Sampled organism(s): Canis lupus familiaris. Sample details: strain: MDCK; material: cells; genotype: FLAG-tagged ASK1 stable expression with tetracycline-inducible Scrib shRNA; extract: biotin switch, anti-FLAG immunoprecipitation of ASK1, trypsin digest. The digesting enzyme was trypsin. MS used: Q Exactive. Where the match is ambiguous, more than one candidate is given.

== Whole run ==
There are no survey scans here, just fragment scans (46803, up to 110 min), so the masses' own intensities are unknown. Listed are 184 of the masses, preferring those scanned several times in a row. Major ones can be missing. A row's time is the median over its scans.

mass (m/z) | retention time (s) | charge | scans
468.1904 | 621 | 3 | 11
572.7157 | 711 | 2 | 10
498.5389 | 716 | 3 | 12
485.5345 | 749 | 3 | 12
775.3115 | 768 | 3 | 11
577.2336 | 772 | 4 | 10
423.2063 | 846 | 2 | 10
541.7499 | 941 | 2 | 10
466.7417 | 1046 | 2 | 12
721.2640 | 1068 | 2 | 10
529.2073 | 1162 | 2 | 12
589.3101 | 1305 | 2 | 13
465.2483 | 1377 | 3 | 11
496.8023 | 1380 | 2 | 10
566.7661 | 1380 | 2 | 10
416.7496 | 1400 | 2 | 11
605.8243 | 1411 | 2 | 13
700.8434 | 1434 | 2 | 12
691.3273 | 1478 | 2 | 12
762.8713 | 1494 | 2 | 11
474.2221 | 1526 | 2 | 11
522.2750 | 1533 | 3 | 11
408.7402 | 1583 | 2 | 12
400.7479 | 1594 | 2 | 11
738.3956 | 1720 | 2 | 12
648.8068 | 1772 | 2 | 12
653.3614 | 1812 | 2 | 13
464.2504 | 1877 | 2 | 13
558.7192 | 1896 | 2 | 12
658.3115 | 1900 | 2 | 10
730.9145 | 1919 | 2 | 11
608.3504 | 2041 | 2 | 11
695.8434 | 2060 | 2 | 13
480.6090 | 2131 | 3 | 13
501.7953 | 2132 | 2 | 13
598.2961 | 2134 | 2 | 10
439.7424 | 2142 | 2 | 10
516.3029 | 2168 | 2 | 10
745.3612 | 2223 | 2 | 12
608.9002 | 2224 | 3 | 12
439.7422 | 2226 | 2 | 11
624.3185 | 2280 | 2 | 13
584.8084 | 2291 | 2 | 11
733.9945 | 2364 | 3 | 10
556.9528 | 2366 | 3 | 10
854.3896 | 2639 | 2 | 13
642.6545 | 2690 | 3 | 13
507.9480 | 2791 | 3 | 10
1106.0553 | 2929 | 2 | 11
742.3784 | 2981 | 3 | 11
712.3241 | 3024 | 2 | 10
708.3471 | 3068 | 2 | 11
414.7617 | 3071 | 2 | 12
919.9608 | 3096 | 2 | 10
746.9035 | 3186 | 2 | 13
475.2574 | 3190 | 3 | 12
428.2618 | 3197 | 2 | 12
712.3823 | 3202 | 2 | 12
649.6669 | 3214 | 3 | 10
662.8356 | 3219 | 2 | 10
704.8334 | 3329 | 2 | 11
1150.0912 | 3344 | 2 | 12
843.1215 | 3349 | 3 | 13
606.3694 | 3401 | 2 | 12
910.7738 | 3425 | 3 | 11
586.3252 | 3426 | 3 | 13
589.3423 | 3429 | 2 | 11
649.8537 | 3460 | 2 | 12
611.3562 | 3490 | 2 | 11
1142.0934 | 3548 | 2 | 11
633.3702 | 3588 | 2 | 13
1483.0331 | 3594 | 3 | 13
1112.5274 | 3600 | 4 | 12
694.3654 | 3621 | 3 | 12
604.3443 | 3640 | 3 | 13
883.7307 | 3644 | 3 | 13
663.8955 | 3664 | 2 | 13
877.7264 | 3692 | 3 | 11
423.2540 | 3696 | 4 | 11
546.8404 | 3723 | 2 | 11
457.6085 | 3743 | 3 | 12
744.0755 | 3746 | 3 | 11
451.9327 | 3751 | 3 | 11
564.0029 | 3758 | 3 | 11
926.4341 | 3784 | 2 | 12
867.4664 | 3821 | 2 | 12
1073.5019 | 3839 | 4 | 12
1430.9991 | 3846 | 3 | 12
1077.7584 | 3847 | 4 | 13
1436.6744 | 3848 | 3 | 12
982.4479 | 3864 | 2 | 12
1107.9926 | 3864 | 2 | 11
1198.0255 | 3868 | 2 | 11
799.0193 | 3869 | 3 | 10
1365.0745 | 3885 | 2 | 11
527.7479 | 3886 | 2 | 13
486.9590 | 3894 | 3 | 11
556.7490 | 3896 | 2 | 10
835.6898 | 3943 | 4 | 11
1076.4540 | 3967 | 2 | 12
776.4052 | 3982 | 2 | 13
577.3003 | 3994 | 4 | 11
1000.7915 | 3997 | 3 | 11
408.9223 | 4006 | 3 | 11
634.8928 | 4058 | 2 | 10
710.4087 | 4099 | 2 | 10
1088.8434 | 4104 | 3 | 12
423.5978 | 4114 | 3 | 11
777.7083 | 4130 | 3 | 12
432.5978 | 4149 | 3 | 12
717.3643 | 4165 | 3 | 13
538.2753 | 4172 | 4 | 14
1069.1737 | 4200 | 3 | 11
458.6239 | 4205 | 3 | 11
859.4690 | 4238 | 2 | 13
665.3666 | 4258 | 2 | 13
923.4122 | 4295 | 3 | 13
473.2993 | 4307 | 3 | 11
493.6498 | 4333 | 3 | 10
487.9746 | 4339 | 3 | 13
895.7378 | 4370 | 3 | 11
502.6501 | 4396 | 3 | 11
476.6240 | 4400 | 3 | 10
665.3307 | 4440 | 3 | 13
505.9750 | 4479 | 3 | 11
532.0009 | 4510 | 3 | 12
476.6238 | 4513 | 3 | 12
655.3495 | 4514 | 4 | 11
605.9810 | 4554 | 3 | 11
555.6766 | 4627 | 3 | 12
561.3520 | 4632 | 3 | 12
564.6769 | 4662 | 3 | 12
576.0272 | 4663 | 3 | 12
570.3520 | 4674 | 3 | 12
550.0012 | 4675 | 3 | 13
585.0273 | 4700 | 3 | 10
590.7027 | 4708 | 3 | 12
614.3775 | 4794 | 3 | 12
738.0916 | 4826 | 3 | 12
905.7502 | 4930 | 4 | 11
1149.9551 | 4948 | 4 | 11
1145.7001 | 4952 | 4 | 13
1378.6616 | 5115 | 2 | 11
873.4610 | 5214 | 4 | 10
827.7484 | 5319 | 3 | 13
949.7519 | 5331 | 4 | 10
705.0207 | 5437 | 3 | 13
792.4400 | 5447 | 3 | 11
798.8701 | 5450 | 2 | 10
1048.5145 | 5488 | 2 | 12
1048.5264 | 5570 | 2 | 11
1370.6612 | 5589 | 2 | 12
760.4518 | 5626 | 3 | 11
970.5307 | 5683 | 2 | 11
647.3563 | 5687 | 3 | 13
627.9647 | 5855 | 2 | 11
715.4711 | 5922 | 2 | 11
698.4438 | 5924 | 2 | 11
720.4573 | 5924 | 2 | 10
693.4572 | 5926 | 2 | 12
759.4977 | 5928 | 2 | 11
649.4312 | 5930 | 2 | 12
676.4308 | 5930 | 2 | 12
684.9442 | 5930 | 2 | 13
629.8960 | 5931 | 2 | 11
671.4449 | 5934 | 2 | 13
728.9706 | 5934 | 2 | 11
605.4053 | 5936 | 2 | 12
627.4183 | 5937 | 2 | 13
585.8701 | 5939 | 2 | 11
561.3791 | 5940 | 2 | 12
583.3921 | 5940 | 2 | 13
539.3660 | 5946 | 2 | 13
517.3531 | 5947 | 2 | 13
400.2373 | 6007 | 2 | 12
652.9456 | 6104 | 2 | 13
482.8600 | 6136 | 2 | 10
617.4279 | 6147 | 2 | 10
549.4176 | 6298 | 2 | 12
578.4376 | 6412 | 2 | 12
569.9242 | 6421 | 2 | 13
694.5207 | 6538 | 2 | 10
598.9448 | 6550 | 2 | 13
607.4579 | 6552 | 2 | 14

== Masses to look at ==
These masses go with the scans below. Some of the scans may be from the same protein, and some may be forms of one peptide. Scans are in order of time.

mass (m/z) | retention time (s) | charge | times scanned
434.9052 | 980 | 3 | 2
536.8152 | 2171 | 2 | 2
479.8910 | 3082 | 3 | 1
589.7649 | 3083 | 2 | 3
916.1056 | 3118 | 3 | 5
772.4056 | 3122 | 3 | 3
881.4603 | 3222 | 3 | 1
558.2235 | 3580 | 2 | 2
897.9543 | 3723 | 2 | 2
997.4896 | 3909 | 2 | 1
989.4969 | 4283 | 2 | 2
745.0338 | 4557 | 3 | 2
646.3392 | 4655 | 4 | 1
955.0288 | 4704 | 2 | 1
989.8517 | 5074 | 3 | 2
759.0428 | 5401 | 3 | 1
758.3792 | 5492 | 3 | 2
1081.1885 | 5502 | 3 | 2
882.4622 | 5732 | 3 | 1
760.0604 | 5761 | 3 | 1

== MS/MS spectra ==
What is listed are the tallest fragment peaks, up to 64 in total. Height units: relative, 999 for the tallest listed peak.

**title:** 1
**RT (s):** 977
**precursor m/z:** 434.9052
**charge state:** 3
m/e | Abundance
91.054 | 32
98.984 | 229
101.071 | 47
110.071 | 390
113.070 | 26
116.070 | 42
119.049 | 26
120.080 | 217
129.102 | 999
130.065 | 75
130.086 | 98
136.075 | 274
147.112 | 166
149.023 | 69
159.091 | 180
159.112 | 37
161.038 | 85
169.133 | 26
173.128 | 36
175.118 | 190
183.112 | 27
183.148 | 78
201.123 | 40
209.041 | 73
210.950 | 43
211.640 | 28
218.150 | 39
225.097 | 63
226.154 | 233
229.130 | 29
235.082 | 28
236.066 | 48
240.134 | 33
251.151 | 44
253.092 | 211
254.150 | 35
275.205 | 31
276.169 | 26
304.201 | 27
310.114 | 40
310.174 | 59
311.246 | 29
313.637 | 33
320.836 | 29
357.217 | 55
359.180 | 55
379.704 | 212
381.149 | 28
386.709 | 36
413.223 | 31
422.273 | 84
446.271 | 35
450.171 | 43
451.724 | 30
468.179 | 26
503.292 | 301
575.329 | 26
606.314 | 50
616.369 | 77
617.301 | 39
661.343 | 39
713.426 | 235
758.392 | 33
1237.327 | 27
Ions assigned: 175.118 is y1, 446.271 is y4, 503.292 is y5, 616.369 is y6, 713.426 is y7, 357.217 is y7²⁺, 229.130 is y2-NH3, 209.041 is a2
Candidate: SC[+45.9877]KPKPIGSLAR
Estimated confidence: strong, 90%
Source protein: C-1-tetrahydrofolate synthase, cytoplasmic (MTHFD1, A0A8C0QQP0)

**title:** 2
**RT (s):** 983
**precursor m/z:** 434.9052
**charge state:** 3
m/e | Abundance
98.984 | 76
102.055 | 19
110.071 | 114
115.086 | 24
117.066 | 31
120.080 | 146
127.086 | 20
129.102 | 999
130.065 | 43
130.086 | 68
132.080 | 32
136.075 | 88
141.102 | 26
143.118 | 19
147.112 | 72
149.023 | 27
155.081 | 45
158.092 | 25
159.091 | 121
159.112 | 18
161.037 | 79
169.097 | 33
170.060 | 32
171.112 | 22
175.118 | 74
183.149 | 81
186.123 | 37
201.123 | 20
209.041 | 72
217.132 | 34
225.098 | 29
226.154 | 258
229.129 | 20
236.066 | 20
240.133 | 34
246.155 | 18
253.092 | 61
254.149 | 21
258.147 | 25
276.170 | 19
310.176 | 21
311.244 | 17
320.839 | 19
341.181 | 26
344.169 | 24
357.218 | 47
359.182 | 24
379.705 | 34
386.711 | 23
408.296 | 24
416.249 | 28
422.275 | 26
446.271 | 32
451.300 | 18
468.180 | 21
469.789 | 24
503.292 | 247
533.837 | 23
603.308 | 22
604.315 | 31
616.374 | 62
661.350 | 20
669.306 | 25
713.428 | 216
Same precursor as scan 1 and at about the same time. Shared peaks include scan 1's y1, y4, y5, y6, y7 and y7²⁺.
Ions assigned: 175.118 is y1, 246.155 is y2, 446.271 is y4, 503.292 is y5, 616.374 is y6, 713.428 is y7, 357.218 is y7²⁺, 469.789 is y9²⁺, 533.837 is y10²⁺, 344.169 is b6²⁺, 158.092 is y1-NH3, 229.129 is y2-NH3, 209.041 is a2, 451.300 is int. KPKP
Candidate: SC[+45.9877]KPKPIGSLAR
Estimated confidence: strong, 90%
Source protein: C-1-tetrahydrofolate synthase, cytoplasmic (MTHFD1, A0A8C0QQP0)

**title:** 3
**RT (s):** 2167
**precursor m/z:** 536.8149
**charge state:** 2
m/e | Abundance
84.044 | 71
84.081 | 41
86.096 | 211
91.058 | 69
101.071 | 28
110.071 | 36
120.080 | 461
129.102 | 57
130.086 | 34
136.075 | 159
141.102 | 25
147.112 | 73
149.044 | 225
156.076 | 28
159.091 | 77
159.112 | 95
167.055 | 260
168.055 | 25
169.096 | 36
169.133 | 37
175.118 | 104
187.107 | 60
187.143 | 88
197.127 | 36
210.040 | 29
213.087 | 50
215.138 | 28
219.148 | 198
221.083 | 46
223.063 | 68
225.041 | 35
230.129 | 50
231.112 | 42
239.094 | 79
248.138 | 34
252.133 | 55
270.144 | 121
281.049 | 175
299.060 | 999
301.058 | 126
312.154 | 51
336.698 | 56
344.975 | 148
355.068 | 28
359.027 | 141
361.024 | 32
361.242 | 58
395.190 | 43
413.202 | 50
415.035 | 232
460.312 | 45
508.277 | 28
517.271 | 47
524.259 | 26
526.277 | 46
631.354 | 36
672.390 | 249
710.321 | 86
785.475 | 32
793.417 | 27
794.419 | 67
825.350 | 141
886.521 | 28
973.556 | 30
Ions assigned: 147.112 is y1, 361.242 is y3, 460.312 is y4, 672.390 is y6, 336.698 is y6²⁺, 785.475 is y7, 886.521 is y8, 973.556 is y9, 187.107 is b2, 129.102 is y1-H2O, 130.086 is y1-NH3, 169.096 is b2-H2O, 270.144 is b3-H2O, 159.112 is a2, 84.081 is immonium K-NH3, 86.096 is immonium L/I
Candidate: VSTLPDVTLK
Estimated confidence: very strong, 99%
Source protein: Cathepsin D (CTSD, Q4LAL9)

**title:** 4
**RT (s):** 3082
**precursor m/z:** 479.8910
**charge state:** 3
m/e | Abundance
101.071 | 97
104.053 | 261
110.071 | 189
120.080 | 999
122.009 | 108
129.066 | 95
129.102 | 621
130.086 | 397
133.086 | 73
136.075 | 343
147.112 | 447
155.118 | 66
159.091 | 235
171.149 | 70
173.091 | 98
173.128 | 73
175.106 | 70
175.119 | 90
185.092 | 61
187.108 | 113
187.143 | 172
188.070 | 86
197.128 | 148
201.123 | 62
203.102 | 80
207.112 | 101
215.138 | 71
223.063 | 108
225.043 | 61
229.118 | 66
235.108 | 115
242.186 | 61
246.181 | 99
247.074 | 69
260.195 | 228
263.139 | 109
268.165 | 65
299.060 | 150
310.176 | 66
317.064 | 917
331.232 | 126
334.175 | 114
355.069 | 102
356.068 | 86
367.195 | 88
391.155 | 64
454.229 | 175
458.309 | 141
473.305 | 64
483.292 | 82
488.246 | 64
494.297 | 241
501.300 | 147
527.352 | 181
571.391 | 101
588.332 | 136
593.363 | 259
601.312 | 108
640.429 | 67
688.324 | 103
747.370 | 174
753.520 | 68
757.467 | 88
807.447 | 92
Ions assigned: 147.112 is y1, 310.176 is y2, 367.195 is y3, 454.229 is y4, 688.324 is y6, 488.246 is b4, 129.102 is y1-H2O, 130.086 is y1-NH3, 104.053 is immonium M, 120.080 is immonium F, 136.075 is immonium Y
Candidate: MKVELC[+45.9877]SFSGYK
Estimated confidence: strong, 85%
Source protein: Large ribosomal subunit protein eL24 (RPL24, A0A8C0NRA6)
Apparently also in the isolation window: KTVTAMDVVYALK (3+), giving 260.195 is y2, 331.232 is y3, 494.297 is y4, 501.300 is b5, 593.363 is y5, 747.370 is b7

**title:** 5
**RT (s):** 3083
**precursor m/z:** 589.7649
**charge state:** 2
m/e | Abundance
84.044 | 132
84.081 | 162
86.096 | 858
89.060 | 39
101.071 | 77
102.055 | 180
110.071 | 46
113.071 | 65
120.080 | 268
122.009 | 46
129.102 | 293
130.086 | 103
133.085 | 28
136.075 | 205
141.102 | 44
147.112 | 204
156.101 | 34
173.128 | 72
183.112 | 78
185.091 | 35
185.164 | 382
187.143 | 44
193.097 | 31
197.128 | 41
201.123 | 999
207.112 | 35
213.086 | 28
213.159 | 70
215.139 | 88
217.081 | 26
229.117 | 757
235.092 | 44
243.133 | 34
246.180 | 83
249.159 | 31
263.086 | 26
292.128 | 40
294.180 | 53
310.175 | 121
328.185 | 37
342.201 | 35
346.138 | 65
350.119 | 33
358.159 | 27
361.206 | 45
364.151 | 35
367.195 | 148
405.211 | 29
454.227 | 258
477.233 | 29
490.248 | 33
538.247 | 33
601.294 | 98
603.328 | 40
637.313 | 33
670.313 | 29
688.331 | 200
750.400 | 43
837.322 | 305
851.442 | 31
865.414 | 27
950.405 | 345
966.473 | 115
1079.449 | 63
Against scan 4, the neutral mass is about 259.14 Da lighter. Shared peaks include that scan's y1, y2, y3, y4 and y6. Shifted by that mass: that scan's b4 to 229.117 (b2 here).
Ions assigned: 147.112 is y1, 310.175 is y2, 367.195 is y3, 454.227 is y4, 601.294 is y5, 688.331 is y6, 837.322 is y7, 950.405 is y8, 1079.449 is y9, 229.117 is b2, 342.201 is b3, 129.102 is y1-H2O, 130.086 is y1-NH3, 670.313 is y6-H2O, 201.123 is a2, 215.139 is int. EL-CO, 235.092 is int. LC[+45.9877]-CO, 243.133 is int. EL, 263.086 is int. LC[+45.9877], 292.128 is int. FSG, 350.119 is int. LC[+45.9877]S, 84.044 is immonium E-H2O, 84.081 is immonium K-NH3, 86.096 is immonium L/I, 102.055 is immonium E, 120.080 is immonium F, 136.075 is immonium Y
Candidate: VELC[+45.9877]SFSGYK
Estimated confidence: strong, 90%
Source protein: Large ribosomal subunit protein eL24 (RPL24, A0A8C0NRA6)
Apparently also in the isolation window: LVDTFLEDVK (2+), giving 213.159 is b2, 246.180 is y2, 328.185 is b3, 361.206 is y3, 490.248 is y4, 603.328 is y5, 750.400 is y6, 851.442 is y7, 966.473 is y8

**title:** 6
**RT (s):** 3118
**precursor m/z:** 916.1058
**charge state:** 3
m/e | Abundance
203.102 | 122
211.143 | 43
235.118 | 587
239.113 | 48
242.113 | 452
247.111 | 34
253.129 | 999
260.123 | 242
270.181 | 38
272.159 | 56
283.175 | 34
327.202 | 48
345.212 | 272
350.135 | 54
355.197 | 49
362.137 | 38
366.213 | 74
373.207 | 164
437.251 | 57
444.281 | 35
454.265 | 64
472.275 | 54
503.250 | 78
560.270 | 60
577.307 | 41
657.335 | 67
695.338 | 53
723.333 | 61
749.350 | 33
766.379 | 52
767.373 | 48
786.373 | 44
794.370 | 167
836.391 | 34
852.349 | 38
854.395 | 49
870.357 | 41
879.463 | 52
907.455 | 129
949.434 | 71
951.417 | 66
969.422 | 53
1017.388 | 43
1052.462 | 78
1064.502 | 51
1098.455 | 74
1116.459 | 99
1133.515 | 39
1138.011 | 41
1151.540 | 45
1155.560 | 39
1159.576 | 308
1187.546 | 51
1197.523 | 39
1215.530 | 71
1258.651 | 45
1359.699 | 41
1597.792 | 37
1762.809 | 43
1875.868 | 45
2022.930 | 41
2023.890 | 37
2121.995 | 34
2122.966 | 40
Ions assigned: no ion series assigned
Candidate: none found

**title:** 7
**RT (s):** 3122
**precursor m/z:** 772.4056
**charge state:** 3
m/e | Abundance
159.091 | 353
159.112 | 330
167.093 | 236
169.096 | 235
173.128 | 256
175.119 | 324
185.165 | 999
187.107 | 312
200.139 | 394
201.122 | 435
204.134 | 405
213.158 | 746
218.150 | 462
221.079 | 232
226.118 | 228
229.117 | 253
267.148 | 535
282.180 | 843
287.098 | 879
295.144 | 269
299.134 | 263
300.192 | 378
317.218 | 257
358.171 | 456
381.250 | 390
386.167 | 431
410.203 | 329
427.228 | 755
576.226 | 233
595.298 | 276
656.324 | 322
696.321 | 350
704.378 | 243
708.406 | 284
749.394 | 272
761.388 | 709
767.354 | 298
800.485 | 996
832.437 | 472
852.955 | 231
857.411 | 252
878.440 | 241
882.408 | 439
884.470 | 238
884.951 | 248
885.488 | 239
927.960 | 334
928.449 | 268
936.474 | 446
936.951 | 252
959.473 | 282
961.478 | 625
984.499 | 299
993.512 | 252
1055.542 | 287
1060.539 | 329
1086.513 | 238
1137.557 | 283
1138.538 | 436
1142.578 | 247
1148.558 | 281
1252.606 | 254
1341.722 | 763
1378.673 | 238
Ions assigned: 204.134 is y2, 317.218 is y3, 159.112 is y3²⁺, 704.378 is y7, 761.388 is y8, 832.437 is y9, 961.478 is y10, 1060.539 is y11, 1341.722 is y14, 884.470 is y18²⁺, 213.158 is b2, 300.192 is b3, 1142.578 is b11, 187.107 is y2-NH3, 282.180 is b3-H2O, 381.250 is b4-H2O, 185.165 is a2, 299.134 is int. PSN, 427.228 is int. PSNK
Candidate: VLSVC[+45.9877]PSNKPAIVEAGGMQALGK
Estimated confidence: strong, 90%
Source protein: Junction plakoglobin (JUP, A0A8I3NL10)

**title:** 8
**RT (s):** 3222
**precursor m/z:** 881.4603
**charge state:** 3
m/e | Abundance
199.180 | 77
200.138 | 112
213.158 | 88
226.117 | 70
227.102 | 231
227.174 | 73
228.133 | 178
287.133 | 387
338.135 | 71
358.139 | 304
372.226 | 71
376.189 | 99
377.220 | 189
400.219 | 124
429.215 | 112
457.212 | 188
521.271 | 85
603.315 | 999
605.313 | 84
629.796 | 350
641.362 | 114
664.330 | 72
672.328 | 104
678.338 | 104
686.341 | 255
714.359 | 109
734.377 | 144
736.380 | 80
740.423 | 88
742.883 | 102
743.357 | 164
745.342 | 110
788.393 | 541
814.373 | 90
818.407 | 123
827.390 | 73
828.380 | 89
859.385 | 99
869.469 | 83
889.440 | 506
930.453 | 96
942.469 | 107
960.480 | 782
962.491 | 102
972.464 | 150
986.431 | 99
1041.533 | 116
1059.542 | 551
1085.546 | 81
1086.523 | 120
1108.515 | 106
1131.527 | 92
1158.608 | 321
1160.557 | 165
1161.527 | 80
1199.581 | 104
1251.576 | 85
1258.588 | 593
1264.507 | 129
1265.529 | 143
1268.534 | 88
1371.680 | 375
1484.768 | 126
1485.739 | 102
Ions assigned: 377.220 is y3, 603.315 is y5, 788.393 is y7, 889.440 is y8, 960.480 is y9, 1059.542 is y10, 1158.608 is y11, 287.133 is b3, 400.219 is b4, 745.342 is b7, 1086.523 is b10, 1258.588 is b12, 629.796 is b12²⁺, 1371.680 is b13, 686.341 is b13²⁺, 1484.768 is b14, 742.883 is b14²⁺, 714.359 is y6-NH3, 942.469 is y9-H2O, 1041.533 is y10-H2O, 521.271 is y10-H2O²⁺, 734.377 is b14-NH3²⁺, 372.226 is a4, 199.180 is int. IL-CO, 200.138 is int. NL-CO, 213.158 is int. LV, 226.117 is int. QP, 227.102 is int. PE, 227.174 is int. IL, 228.133 is int. NL, 358.139 is int. PEM, 457.212 is int. PEMV
Candidate: TANLSEEVNKGDILVVATGQPEMVK
Estimated confidence: very strong, 99%
Source protein: C-1-tetrahydrofolate synthase, cytoplasmic (MTHFD1, A0A8C0QQP0)

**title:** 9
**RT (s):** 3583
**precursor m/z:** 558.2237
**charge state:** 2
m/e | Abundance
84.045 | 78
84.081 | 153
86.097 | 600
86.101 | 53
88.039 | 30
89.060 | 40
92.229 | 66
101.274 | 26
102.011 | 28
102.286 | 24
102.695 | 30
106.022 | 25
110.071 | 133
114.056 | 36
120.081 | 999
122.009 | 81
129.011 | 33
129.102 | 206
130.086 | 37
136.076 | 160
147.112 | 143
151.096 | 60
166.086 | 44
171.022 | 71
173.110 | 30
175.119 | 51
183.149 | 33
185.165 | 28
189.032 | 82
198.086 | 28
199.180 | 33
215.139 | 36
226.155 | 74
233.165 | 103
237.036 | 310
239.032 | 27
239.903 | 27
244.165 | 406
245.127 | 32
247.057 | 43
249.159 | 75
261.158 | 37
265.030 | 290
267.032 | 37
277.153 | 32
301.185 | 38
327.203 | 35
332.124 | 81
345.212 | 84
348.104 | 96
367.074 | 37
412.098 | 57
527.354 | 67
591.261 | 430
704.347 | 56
Ions assigned: 147.112 is y1, 244.165 is y2, 345.212 is y3, 591.261 is y5, 704.347 is y6, 265.030 is b2, 412.098 is b3, 129.102 is y1-H2O, 130.086 is y1-NH3, 226.155 is y2-H2O, 327.203 is y3-H2O, 88.039 is a1, 237.036 is a2, 233.165 is int. FI-CO, 247.057 is int. PC[+45.9877], 261.158 is int. FI, 348.104 is int. PC[+45.9877]T, 84.081 is immonium K-NH3, 86.097 is immonium L/I, 120.081 is immonium F
Candidate: DC[+45.9877]FIPC[+45.9877]TPK
Estimated confidence: strong, 90%
Source protein: C-1-tetrahydrofolate synthase, cytoplasmic (MTHFD1, A0A8C0QQP0)

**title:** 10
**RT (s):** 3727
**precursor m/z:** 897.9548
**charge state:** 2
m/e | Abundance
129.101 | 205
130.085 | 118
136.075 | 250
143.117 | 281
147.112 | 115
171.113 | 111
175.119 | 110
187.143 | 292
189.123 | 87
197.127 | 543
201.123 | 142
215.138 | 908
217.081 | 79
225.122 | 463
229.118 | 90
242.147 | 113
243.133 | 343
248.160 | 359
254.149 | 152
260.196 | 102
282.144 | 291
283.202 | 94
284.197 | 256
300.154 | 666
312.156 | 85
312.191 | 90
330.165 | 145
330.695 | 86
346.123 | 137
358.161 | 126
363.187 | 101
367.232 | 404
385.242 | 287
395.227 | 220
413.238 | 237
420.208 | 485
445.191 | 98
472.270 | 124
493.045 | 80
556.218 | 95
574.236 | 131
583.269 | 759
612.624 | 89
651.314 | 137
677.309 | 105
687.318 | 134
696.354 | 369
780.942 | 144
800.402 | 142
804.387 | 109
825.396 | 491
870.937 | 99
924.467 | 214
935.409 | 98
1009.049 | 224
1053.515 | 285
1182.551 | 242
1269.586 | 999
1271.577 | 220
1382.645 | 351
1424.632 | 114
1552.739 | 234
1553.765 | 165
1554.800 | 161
Ions assigned: 147.112 is y1, 248.160 is y2, 363.187 is y3, 420.208 is y4, 583.269 is y5, 696.354 is y6, 825.396 is y7, 924.467 is y8, 1053.515 is y9, 1182.551 is y10, 1269.586 is y11, 243.133 is b2, 300.154 is b3, 413.238 is b4, 129.101 is y1-H2O, 130.085 is y1-NH3, 225.122 is b2-H2O, 282.144 is b3-H2O, 395.227 is b4-H2O, 215.138 is a2, 385.242 is a4, 143.117 is int. IG-CO, 171.113 is int. IG, 201.123 is int. LS, 217.081 is int. SE, 229.118 is int. EV, 284.197 is int. IGL, 312.156 is int. LSE-H2O, 330.165 is int. LSE, 346.123 is int. SEE, 358.161 is int. EEV, 445.191 is int. SEEV, 136.075 is immonium Y
Candidate: EIGLLSEEVELYGDTK
Estimated confidence: very strong, 99%
Source protein: C-1-tetrahydrofolate synthase, cytoplasmic (MTHFD1, A0A8C0QQP0)

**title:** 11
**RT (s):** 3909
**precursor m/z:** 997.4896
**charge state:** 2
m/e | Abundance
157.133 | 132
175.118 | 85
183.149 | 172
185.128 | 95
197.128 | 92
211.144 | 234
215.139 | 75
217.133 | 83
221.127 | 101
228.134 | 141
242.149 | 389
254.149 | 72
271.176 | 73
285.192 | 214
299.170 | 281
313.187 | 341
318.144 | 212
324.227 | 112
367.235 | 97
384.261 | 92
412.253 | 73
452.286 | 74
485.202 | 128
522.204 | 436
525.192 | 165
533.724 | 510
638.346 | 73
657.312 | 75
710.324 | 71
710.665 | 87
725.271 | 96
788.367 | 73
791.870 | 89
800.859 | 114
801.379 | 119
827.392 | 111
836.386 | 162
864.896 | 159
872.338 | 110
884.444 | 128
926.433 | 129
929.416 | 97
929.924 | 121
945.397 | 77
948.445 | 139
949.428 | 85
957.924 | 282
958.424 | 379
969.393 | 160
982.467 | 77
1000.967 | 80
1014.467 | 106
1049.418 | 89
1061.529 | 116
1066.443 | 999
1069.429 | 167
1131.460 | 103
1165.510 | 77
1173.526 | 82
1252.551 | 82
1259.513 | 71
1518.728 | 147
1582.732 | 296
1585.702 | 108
Ions assigned: 522.204 is y4, 945.397 is y7, 1131.460 is y9, 1259.513 is y10, 1582.732 is y13, 791.870 is y13²⁺, 185.128 is b2, 242.149 is b3, 313.187 is b4, 412.253 is b5, 1518.728 is y13-CH4SO, 157.133 is a2, 285.192 is a4, 384.261 is a5, 228.134 is int. GAV, 299.170 is int. IQG, 324.227 is int. PLI, 452.286 is int. PLIQ, 638.346 is int. PLIQGE
Candidate: AIGAVPLIQGEYM[+15.9949]IPC[+45.9877]EK
Estimated confidence: strong, 90%
Source protein: Cathepsin D (CTSD, Q4LAL9)

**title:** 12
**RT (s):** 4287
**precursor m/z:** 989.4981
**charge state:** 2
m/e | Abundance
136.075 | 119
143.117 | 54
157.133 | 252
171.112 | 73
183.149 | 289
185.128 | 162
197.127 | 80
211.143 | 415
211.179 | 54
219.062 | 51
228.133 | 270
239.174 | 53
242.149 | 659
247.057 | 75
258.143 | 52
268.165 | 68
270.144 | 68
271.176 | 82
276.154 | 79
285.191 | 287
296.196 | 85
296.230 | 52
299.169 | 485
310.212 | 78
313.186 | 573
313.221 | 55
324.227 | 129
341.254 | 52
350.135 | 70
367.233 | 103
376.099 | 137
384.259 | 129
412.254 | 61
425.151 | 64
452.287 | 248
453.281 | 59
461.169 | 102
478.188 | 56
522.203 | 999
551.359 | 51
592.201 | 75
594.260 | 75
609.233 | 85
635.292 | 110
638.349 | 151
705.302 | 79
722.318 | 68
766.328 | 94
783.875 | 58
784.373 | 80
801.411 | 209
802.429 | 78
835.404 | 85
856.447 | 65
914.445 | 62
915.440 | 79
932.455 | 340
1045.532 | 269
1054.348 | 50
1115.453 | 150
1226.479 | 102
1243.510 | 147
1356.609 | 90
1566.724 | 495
Relative to scan 11, the neutral mass is about 15.98 Da lighter. The peaks in common include that scan's b2, b3, b4, b5 and y4. Shifted by that mass, divided by the ion's charge: that scan's y9 to 1115.453, y10 to 1243.510, y13 to 1566.724, y13²⁺ to 783.875.
Ions assigned: 276.154 is y2, 425.151 is y3, 522.203 is y4, 635.292 is y5, 766.328 is y6, 1115.453 is y9, 1243.510 is y10, 1566.724 is y13, 783.875 is y13²⁺, 185.128 is b2, 242.149 is b3, 313.186 is b4, 412.254 is b5, 258.143 is y2-H2O, 1226.479 is y10-NH3, 157.133 is a2, 285.191 is a4, 384.259 is a5, 143.117 is int. IG-CO, 171.112 is int. IG, 183.149 is int. PL-CO, 197.127 is int. VP, 211.143 is int. PL, 219.062 is int. PC[+45.9877]-CO, 228.133 is int. GAV, 247.057 is int. PC[+45.9877], 268.165 is int. AVP, 299.169 is int. IQG, 310.212 is int. VPL, 324.227 is int. PLI, 350.135 is int. GEY, 376.099 is int. PC[+45.9877]E, 452.287 is int. PLIQ, 478.188 is int. QGEY, 638.349 is int. PLIQGE, 136.075 is immonium Y, 784.373 is y13²⁺+i
Candidate: AIGAVPLIQGEYMIPC[+45.9877]EK
Estimated confidence: strong, 90%
Source protein: Cathepsin D (CTSD, Q4LAL9)

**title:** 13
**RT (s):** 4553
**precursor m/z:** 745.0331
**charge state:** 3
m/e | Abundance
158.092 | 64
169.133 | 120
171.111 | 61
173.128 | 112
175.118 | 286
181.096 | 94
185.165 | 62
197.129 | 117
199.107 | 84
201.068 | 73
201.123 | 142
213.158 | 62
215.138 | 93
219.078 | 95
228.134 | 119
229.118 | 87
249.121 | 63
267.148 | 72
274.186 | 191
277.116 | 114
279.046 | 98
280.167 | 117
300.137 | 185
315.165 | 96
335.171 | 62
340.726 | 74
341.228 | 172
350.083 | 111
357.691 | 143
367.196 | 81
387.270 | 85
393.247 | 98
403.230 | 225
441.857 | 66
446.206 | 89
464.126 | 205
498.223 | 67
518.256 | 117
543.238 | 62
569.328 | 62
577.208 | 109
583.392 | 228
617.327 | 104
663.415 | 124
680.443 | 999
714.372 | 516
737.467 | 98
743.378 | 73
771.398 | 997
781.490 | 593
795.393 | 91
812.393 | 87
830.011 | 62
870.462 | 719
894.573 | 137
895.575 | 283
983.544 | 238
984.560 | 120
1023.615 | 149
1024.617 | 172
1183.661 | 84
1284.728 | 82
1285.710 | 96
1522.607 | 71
Ions assigned: 175.118 is y1, 274.186 is y2, 403.230 is y3, 518.256 is y4, 617.327 is y5, 714.372 is y6, 357.691 is y6²⁺, 771.398 is y7, 870.462 is y8, 983.544 is y9, 1183.661 is y11, 1284.728 is y12, 464.126 is b5, 577.208 is b6, 158.092 is y1-NH3, 350.083 is int. C[+45.9877]EA
Candidate: GGC[+45.9877]EAIVDTGTSLIVGPVDEVR
Estimated confidence: strong, 90%
Source protein: Cathepsin D (CTSD, Q4LAL9)

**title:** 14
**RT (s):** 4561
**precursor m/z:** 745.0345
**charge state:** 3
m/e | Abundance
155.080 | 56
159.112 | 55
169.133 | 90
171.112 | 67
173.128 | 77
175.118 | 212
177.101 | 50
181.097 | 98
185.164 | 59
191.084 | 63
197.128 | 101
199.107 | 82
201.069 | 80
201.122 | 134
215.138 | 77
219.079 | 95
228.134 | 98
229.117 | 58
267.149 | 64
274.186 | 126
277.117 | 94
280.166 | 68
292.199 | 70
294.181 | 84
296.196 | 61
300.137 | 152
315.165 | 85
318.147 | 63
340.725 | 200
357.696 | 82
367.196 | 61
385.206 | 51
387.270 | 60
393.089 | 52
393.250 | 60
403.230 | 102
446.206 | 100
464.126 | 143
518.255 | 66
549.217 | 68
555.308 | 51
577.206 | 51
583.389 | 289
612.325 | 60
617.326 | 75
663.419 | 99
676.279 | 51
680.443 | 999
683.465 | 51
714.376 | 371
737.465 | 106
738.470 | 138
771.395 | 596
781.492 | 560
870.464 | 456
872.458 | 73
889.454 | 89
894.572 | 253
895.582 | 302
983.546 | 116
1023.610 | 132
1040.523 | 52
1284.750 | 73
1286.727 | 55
The same precursor as scan 13 and at about the same time. Shared peaks include scan 13's y3, y4, y5, y6, y6²⁺, y7, y8 and y9.
Ions assigned: 175.118 is y1, 274.186 is y2, 403.230 is y3, 518.255 is y4, 617.326 is y5, 714.376 is y6, 357.696 is y6²⁺, 771.395 is y7, 870.464 is y8, 983.546 is y9, 393.089 is b4, 464.126 is b5, 577.206 is b6, 676.279 is b7, 549.217 is a6
Candidate: GGC[+45.9877]EAIVDTGTSLIVGPVDEVR
Estimated confidence: strong, 90%
Source protein: Cathepsin D (CTSD, Q4LAL9)

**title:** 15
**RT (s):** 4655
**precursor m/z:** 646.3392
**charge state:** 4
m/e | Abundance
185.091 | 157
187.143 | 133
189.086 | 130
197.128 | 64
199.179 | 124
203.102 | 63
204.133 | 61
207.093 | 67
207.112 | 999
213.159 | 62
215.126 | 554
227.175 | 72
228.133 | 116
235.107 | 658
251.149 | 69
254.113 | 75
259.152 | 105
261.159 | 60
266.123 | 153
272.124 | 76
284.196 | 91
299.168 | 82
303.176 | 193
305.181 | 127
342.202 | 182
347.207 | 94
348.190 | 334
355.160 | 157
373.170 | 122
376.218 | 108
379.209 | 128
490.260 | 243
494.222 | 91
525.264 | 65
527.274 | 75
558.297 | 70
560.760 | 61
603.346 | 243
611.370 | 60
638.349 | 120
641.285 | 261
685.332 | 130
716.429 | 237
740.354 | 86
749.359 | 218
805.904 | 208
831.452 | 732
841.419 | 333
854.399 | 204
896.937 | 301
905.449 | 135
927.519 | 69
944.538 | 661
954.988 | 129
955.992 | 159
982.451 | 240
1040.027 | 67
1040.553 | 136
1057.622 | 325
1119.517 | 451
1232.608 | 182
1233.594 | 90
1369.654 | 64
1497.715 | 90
Ions assigned: 494.222 is y4, 641.285 is y5, 740.354 is y6, 854.399 is y7, 982.451 is y8, 1119.517 is y9, 1232.608 is y10, 1369.654 is y11, 685.332 is y11²⁺, 1497.715 is y13, 749.359 is y13²⁺, 805.904 is y14²⁺, 841.419 is y15²⁺, 905.449 is y16²⁺, 954.988 is y17²⁺, 1040.027 is y19²⁺, 189.086 is b2, 896.937 is y16-NH3²⁺, 272.124 is b3-H2O, 373.170 is b4-H2O, 266.123 is int. GAH, 284.196 is int. IGL, 299.168 is int. VQA, 379.209 is int. LHQ
Candidate: STTTIGLVQALGAHLHQNVFAC[+45.9877]VR
Estimated confidence: strong, 90%
Source protein: C-1-tetrahydrofolate synthase, cytoplasmic (MTHFD1, A0A8C0QQP0)
Apparently also in the isolation window: SFLLDLLNATGK (2+), giving 204.133 is y2, 235.107 is b2, 305.181 is y3, 348.190 is b3, 376.218 is y4, 490.260 is y5, 603.346 is y6, 716.429 is y7, 831.452 is y8, 944.538 is y9, 1057.622 is y10

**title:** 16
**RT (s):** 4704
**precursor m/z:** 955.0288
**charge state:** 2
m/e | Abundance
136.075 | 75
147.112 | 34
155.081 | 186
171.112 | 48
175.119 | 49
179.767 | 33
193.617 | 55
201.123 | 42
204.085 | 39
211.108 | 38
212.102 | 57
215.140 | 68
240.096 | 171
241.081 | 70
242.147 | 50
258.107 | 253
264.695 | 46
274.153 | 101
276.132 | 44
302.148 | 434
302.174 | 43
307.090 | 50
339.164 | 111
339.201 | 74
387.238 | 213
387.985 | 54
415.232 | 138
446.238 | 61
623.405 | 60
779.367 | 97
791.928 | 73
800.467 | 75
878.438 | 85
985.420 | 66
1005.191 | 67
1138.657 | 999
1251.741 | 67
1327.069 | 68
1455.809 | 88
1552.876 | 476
Ions assigned: 175.119 is y1, 446.238 is y4, 800.467 is y7, 1138.657 is y11, 1251.741 is y12, 1455.809 is y14, 1552.876 is y15, 258.107 is b2, 240.096 is b2-H2O, 241.081 is b2-NH3, 339.164 is b3-H2O, 155.081 is int. PG, 171.112 is int. GL, 242.147 is int. LQ, 302.148 is int. PGF, 339.201 is int. PGLA, 415.232 is int. PGFI
Candidate: EQVPGFIPGLAILQVGDR
Estimated confidence: strong, 90%
Source protein: C-1-tetrahydrofolate synthase, cytoplasmic (MTHFD1, A0A8C0QQP0)

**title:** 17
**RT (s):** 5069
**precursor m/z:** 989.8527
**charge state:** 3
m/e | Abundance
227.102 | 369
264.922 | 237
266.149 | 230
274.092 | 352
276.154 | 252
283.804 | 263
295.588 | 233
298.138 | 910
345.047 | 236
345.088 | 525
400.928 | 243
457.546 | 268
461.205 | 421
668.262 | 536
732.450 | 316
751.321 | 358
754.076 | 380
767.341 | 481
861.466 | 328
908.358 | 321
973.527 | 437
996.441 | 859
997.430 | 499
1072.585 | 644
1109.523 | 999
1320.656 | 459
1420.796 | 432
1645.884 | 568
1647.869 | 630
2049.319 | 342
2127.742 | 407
Ions assigned: 276.154 is y2, 973.527 is y8, 1072.585 is y9, 1645.884 is y14, 668.262 is b7, 767.341 is b8, 996.441 is b11, 1109.523 is b12, 461.205 is b10-H2O²⁺, 298.138 is a3, 227.102 is int. PE
Candidate: MHGGGPMVTAGLPLPEAYIVENLELVEK selected as M+3
Estimated confidence: strong, 90%
Source protein: C-1-tetrahydrofolate synthase, cytoplasmic (MTHFD1, A0A8C0QQP0)

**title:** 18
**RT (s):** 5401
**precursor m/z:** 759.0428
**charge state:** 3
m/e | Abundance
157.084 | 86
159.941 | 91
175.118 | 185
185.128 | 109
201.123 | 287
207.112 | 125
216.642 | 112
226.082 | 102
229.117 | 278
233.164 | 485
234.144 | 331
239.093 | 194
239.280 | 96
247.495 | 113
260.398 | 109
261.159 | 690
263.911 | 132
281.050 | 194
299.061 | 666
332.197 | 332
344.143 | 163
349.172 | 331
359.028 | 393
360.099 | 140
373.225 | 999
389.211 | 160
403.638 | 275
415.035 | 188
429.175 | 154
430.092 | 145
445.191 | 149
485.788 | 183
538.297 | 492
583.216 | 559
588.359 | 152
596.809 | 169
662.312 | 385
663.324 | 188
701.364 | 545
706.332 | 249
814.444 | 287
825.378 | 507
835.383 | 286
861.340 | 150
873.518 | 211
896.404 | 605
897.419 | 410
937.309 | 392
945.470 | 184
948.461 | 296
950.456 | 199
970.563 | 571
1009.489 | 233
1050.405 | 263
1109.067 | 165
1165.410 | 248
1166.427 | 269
Ions assigned: 234.144 is y2, 662.312 is y6, 825.378 is y7, 896.404 is y8, 1009.489 is y9, 261.159 is b2, 332.197 is b3, 233.164 is a2, 429.175 is int. GNQE
Candidate: FLAITTDC[+45.9877]LQLLAYGNQESK selected as M+1
Estimated confidence: strong, 90%
Source protein: Junction plakoglobin (JUP, A0A8I3NL10)

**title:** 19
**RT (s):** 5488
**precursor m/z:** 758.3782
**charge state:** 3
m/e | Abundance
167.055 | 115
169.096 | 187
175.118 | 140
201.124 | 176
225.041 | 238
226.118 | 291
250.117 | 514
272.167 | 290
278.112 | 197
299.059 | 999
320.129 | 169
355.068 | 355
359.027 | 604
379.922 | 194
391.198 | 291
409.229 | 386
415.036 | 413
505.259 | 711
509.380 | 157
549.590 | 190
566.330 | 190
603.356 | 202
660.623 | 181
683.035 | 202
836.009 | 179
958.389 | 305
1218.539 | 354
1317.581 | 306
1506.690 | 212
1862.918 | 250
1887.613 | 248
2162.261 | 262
Ions assigned: 175.118 is y1, 272.167 is y2, 409.229 is y3, 958.389 is y8, 1218.539 is y10, 278.112 is b2, 391.198 is b3, 250.117 is a2, 566.330 is int. PAINGI
Candidate: NYLPAINGIVFLVDC[+45.9877]ADHPR
Estimated confidence: strong, 90%
Source protein: small monomeric GTPase (SAR1A, A0A8C0RJW3)

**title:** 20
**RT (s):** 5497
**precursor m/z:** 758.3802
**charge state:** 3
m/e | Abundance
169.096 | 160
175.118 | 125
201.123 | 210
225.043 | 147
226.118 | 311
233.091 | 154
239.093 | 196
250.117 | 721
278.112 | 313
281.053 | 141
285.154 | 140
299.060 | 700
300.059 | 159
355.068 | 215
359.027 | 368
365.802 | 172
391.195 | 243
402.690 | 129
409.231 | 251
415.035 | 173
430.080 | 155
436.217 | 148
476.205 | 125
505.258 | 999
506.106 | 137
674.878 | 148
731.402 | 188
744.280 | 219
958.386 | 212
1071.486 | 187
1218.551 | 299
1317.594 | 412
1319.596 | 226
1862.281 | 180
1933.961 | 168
The same precursor as scan 19 and at about the same time. Recurring here: that scan's b2, b3, y1, y3, y8 and y10.
Ions assigned: 175.118 is y1, 409.231 is y3, 744.280 is y6, 958.386 is y8, 1071.486 is y9, 1218.551 is y10, 1317.594 is y11, 278.112 is b2, 391.195 is b3, 250.117 is a2, 285.154 is int. ING
Candidate: NYLPAINGIVFLVDC[+45.9877]ADHPR
Estimated confidence: strong, 90%
Source protein: small monomeric GTPase (SAR1A, A0A8C0RJW3)

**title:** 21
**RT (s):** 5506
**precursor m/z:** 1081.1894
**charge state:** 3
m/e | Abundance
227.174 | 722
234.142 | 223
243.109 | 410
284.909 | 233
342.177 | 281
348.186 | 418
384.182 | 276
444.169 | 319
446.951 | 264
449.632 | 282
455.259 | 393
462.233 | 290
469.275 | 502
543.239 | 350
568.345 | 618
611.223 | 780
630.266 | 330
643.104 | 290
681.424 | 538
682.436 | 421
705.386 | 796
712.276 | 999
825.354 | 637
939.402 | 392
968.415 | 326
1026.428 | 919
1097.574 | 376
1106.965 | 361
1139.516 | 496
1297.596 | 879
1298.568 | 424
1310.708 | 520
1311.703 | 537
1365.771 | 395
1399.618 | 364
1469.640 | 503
Ions assigned: 234.142 is y2, 348.186 is y3, 462.233 is y4, 611.223 is y5, 712.276 is y6, 825.354 is y7, 939.402 is y8, 1026.428 is y9, 1139.516 is y10, 1297.596 is y12, 227.174 is b2, 568.345 is b5, 681.424 is b6, 1097.574 is b10, 1310.708 is b12, 243.109 is int. NQ, 342.177 is int. VNQ, 444.169 is int. DDVN, 455.259 is int. LVNQ, 1311.703 is b12+i
Candidate: ILVNQLSVDDVNVLTC[+45.9877]ATGTLSNLTC[+45.9877]NNSK
Estimated confidence: strong, 90%
Source protein: Junction plakoglobin (JUP, A0A8I3NL10)

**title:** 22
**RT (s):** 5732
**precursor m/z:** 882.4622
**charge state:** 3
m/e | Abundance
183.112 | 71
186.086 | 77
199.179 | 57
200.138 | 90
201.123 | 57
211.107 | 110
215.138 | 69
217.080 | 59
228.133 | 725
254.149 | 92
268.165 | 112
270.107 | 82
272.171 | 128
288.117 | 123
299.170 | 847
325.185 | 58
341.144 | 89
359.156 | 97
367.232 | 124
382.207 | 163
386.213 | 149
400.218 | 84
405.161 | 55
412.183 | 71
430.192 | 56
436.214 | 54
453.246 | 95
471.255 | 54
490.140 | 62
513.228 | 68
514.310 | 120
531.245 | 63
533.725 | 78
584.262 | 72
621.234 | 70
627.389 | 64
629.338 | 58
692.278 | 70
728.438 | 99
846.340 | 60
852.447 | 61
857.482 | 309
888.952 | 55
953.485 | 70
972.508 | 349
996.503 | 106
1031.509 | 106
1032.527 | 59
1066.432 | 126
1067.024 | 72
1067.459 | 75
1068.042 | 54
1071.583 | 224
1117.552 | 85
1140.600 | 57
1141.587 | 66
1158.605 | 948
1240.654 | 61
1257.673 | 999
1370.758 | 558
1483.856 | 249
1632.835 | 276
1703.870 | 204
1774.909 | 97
Ions assigned: 272.171 is y2, 386.213 is y3, 514.310 is y4, 627.389 is y5, 728.438 is y6, 857.482 is y7, 972.508 is y8, 1071.583 is y9, 1158.605 is y10, 1257.673 is y11, 629.338 is y11²⁺, 1370.758 is y12, 1483.856 is y13, 1632.835 is y14, 1703.870 is y15, 852.447 is y15²⁺, 1774.909 is y16, 1031.509 is y19²⁺, 1067.024 is y20²⁺, 1117.552 is y21²⁺, 228.133 is b2, 299.170 is b3, 1140.600 is y10-H2O, 1141.587 is y10-NH3, 1240.654 is y11-NH3, 211.107 is b2-NH3, 996.503 is b11-NH3, 200.138 is a2, 186.086 is int. NA, 215.138 is int. LT, 217.080 is int. SE, 270.107 is int. ASE-H2O, 288.117 is int. ASE, 359.156 is int. AASE, 400.218 is int. NALT, 405.161 is int. AAC[+45.9877]L
Candidate: INALTAASEAAC[+45.9877]LIVSVDETIKNPR
Estimated confidence: strong, 90%
Source protein: T-complex protein 1 subunit eta (LOC119876513, A0A8C0SV37)

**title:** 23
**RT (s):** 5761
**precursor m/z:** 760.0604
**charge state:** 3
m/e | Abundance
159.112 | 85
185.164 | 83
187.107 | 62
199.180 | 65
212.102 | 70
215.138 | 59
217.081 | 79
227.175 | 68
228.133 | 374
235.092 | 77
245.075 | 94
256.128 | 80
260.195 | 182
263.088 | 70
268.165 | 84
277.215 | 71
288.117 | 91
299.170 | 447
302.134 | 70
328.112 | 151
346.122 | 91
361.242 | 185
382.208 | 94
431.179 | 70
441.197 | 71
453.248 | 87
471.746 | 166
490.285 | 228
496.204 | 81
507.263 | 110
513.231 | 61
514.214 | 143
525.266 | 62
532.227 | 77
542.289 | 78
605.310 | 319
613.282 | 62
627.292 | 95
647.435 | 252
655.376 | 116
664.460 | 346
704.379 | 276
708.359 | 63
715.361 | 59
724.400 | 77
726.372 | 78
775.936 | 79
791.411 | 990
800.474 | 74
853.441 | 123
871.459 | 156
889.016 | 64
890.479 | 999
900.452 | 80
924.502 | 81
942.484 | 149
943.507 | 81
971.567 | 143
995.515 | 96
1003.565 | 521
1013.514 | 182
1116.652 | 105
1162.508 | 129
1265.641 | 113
Against scan 22, the neutral mass is about 367.21 Da lighter. Recurring here: scan 22's b2 and b3. Shifted by that mass: scan 22's y6 to 361.242 (y3 here), y7 to 490.285 (y4 here), y8 to 605.310 (y5 here), y9 to 704.379 (y6 here), y10 to 791.411 (y7 here).
Ions assigned: 260.195 is y2, 361.242 is y3, 490.285 is y4, 605.310 is y5, 704.379 is y6, 791.411 is y7, 890.479 is y8, 1003.565 is y9, 1116.652 is y10, 1265.641 is y11, 228.133 is b2, 299.170 is b3, 655.376 is b7, 942.484 is b10, 1013.514 is b11, 1162.508 is b12, 724.400 is b8-H2O, 853.441 is b9-H2O, 995.515 is b11-H2O, 159.112 is int. VS-CO, 187.107 is int. VS, 199.180 is int. LI-CO, 215.138 is int. LT, 217.081 is int. SE, 227.175 is int. LI, 235.092 is int. C[+45.9877]L-CO, 245.075 is int. DE, 263.088 is int. C[+45.9877]L, 288.117 is int. ASE, 302.134 is int. SVD, 328.112 is int. DET-H2O, 346.122 is int. DET, 431.179 is int. SVDE
Candidate: INALTAASEAAC[+45.9877]LIVSVDETIK
Estimated confidence: strong, 90%
Source protein: T-complex protein 1 subunit eta (LOC119876513, A0A8C0SV37)

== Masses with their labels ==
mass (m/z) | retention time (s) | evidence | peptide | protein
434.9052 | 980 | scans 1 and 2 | SC[+45.9877]KPKPIGSLAR | MTHFD1
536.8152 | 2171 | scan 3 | VSTLPDVTLK | CTSD
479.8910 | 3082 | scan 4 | MKVELC[+45.9877]SFSGYK | RPL24
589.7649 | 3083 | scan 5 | VELC[+45.9877]SFSGYK | RPL24
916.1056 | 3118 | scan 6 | unlabelled | -
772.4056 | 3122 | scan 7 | VLSVC[+45.9877]PSNKPAIVEAGGMQALGK | JUP
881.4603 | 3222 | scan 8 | TANLSEEVNKGDILVVATGQPEMVK | MTHFD1
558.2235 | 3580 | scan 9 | DC[+45.9877]FIPC[+45.9877]TPK | MTHFD1
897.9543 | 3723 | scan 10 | EIGLLSEEVELYGDTK | MTHFD1
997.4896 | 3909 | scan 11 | AIGAVPLIQGEYM[+15.9949]IPC[+45.9877]EK | CTSD
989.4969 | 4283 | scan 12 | AIGAVPLIQGEYMIPC[+45.9877]EK | CTSD
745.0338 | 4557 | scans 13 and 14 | GGC[+45.9877]EAIVDTGTSLIVGPVDEVR | CTSD
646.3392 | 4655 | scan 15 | STTTIGLVQALGAHLHQNVFAC[+45.9877]VR | MTHFD1
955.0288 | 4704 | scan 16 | EQVPGFIPGLAILQVGDR | MTHFD1
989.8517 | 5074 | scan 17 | MHGGGPMVTAGLPLPEAYIVENLELVEK selected as M+3 | MTHFD1
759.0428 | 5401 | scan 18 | FLAITTDC[+45.9877]LQLLAYGNQESK selected as M+1 | JUP
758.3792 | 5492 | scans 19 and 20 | NYLPAINGIVFLVDC[+45.9877]ADHPR | SAR1A
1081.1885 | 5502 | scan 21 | ILVNQLSVDDVNVLTC[+45.9877]ATGTLSNLTC[+45.9877]NNSK | JUP
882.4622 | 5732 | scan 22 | INALTAASEAAC[+45.9877]LIVSVDETIKNPR | T-complex protein 1 subunit eta (A0A8C0SV37)
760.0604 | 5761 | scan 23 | INALTAASEAAC[+45.9877]LIVSVDETIK | T-complex protein 1 subunit eta (A0A8C0SV37)

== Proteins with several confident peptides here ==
- Scans 1, 2, 8, 9, 10, 15, 16 and 17: 7 peptides of C-1-tetrahydrofolate synthase, cytoplasmic (MTHFD1, A0A8C0QQP0). These scans cover residues 29-46, 142-150, 199-223, 325-352, 387-410 and 706-733 of its 935 residues.
- Scans 3, 11, 12, 13 and 14: 3 peptides of Cathepsin D (CTSD, Q4LAL9). These scans cover residues 286-307 and 312-339 of its 410 residues.
- Scans 4 and 5: 2 peptides of Large ribosomal subunit protein eL24 (RPL24, A0A8C0NRA6). These scans cover residues 1-12 of its 157 residues.
- Scans 7, 18 and 21: 3 peptides of Junction plakoglobin (JUP, A0A8I3NL10). These scans cover residues 290-309, 343-365 and 401-430 of its 751 residues.
- Scans 22 and 23: 2 peptides of T-complex protein 1 subunit eta (LOC119876513, A0A8C0SV37). These scans cover residues 500-524 of its 543 residues.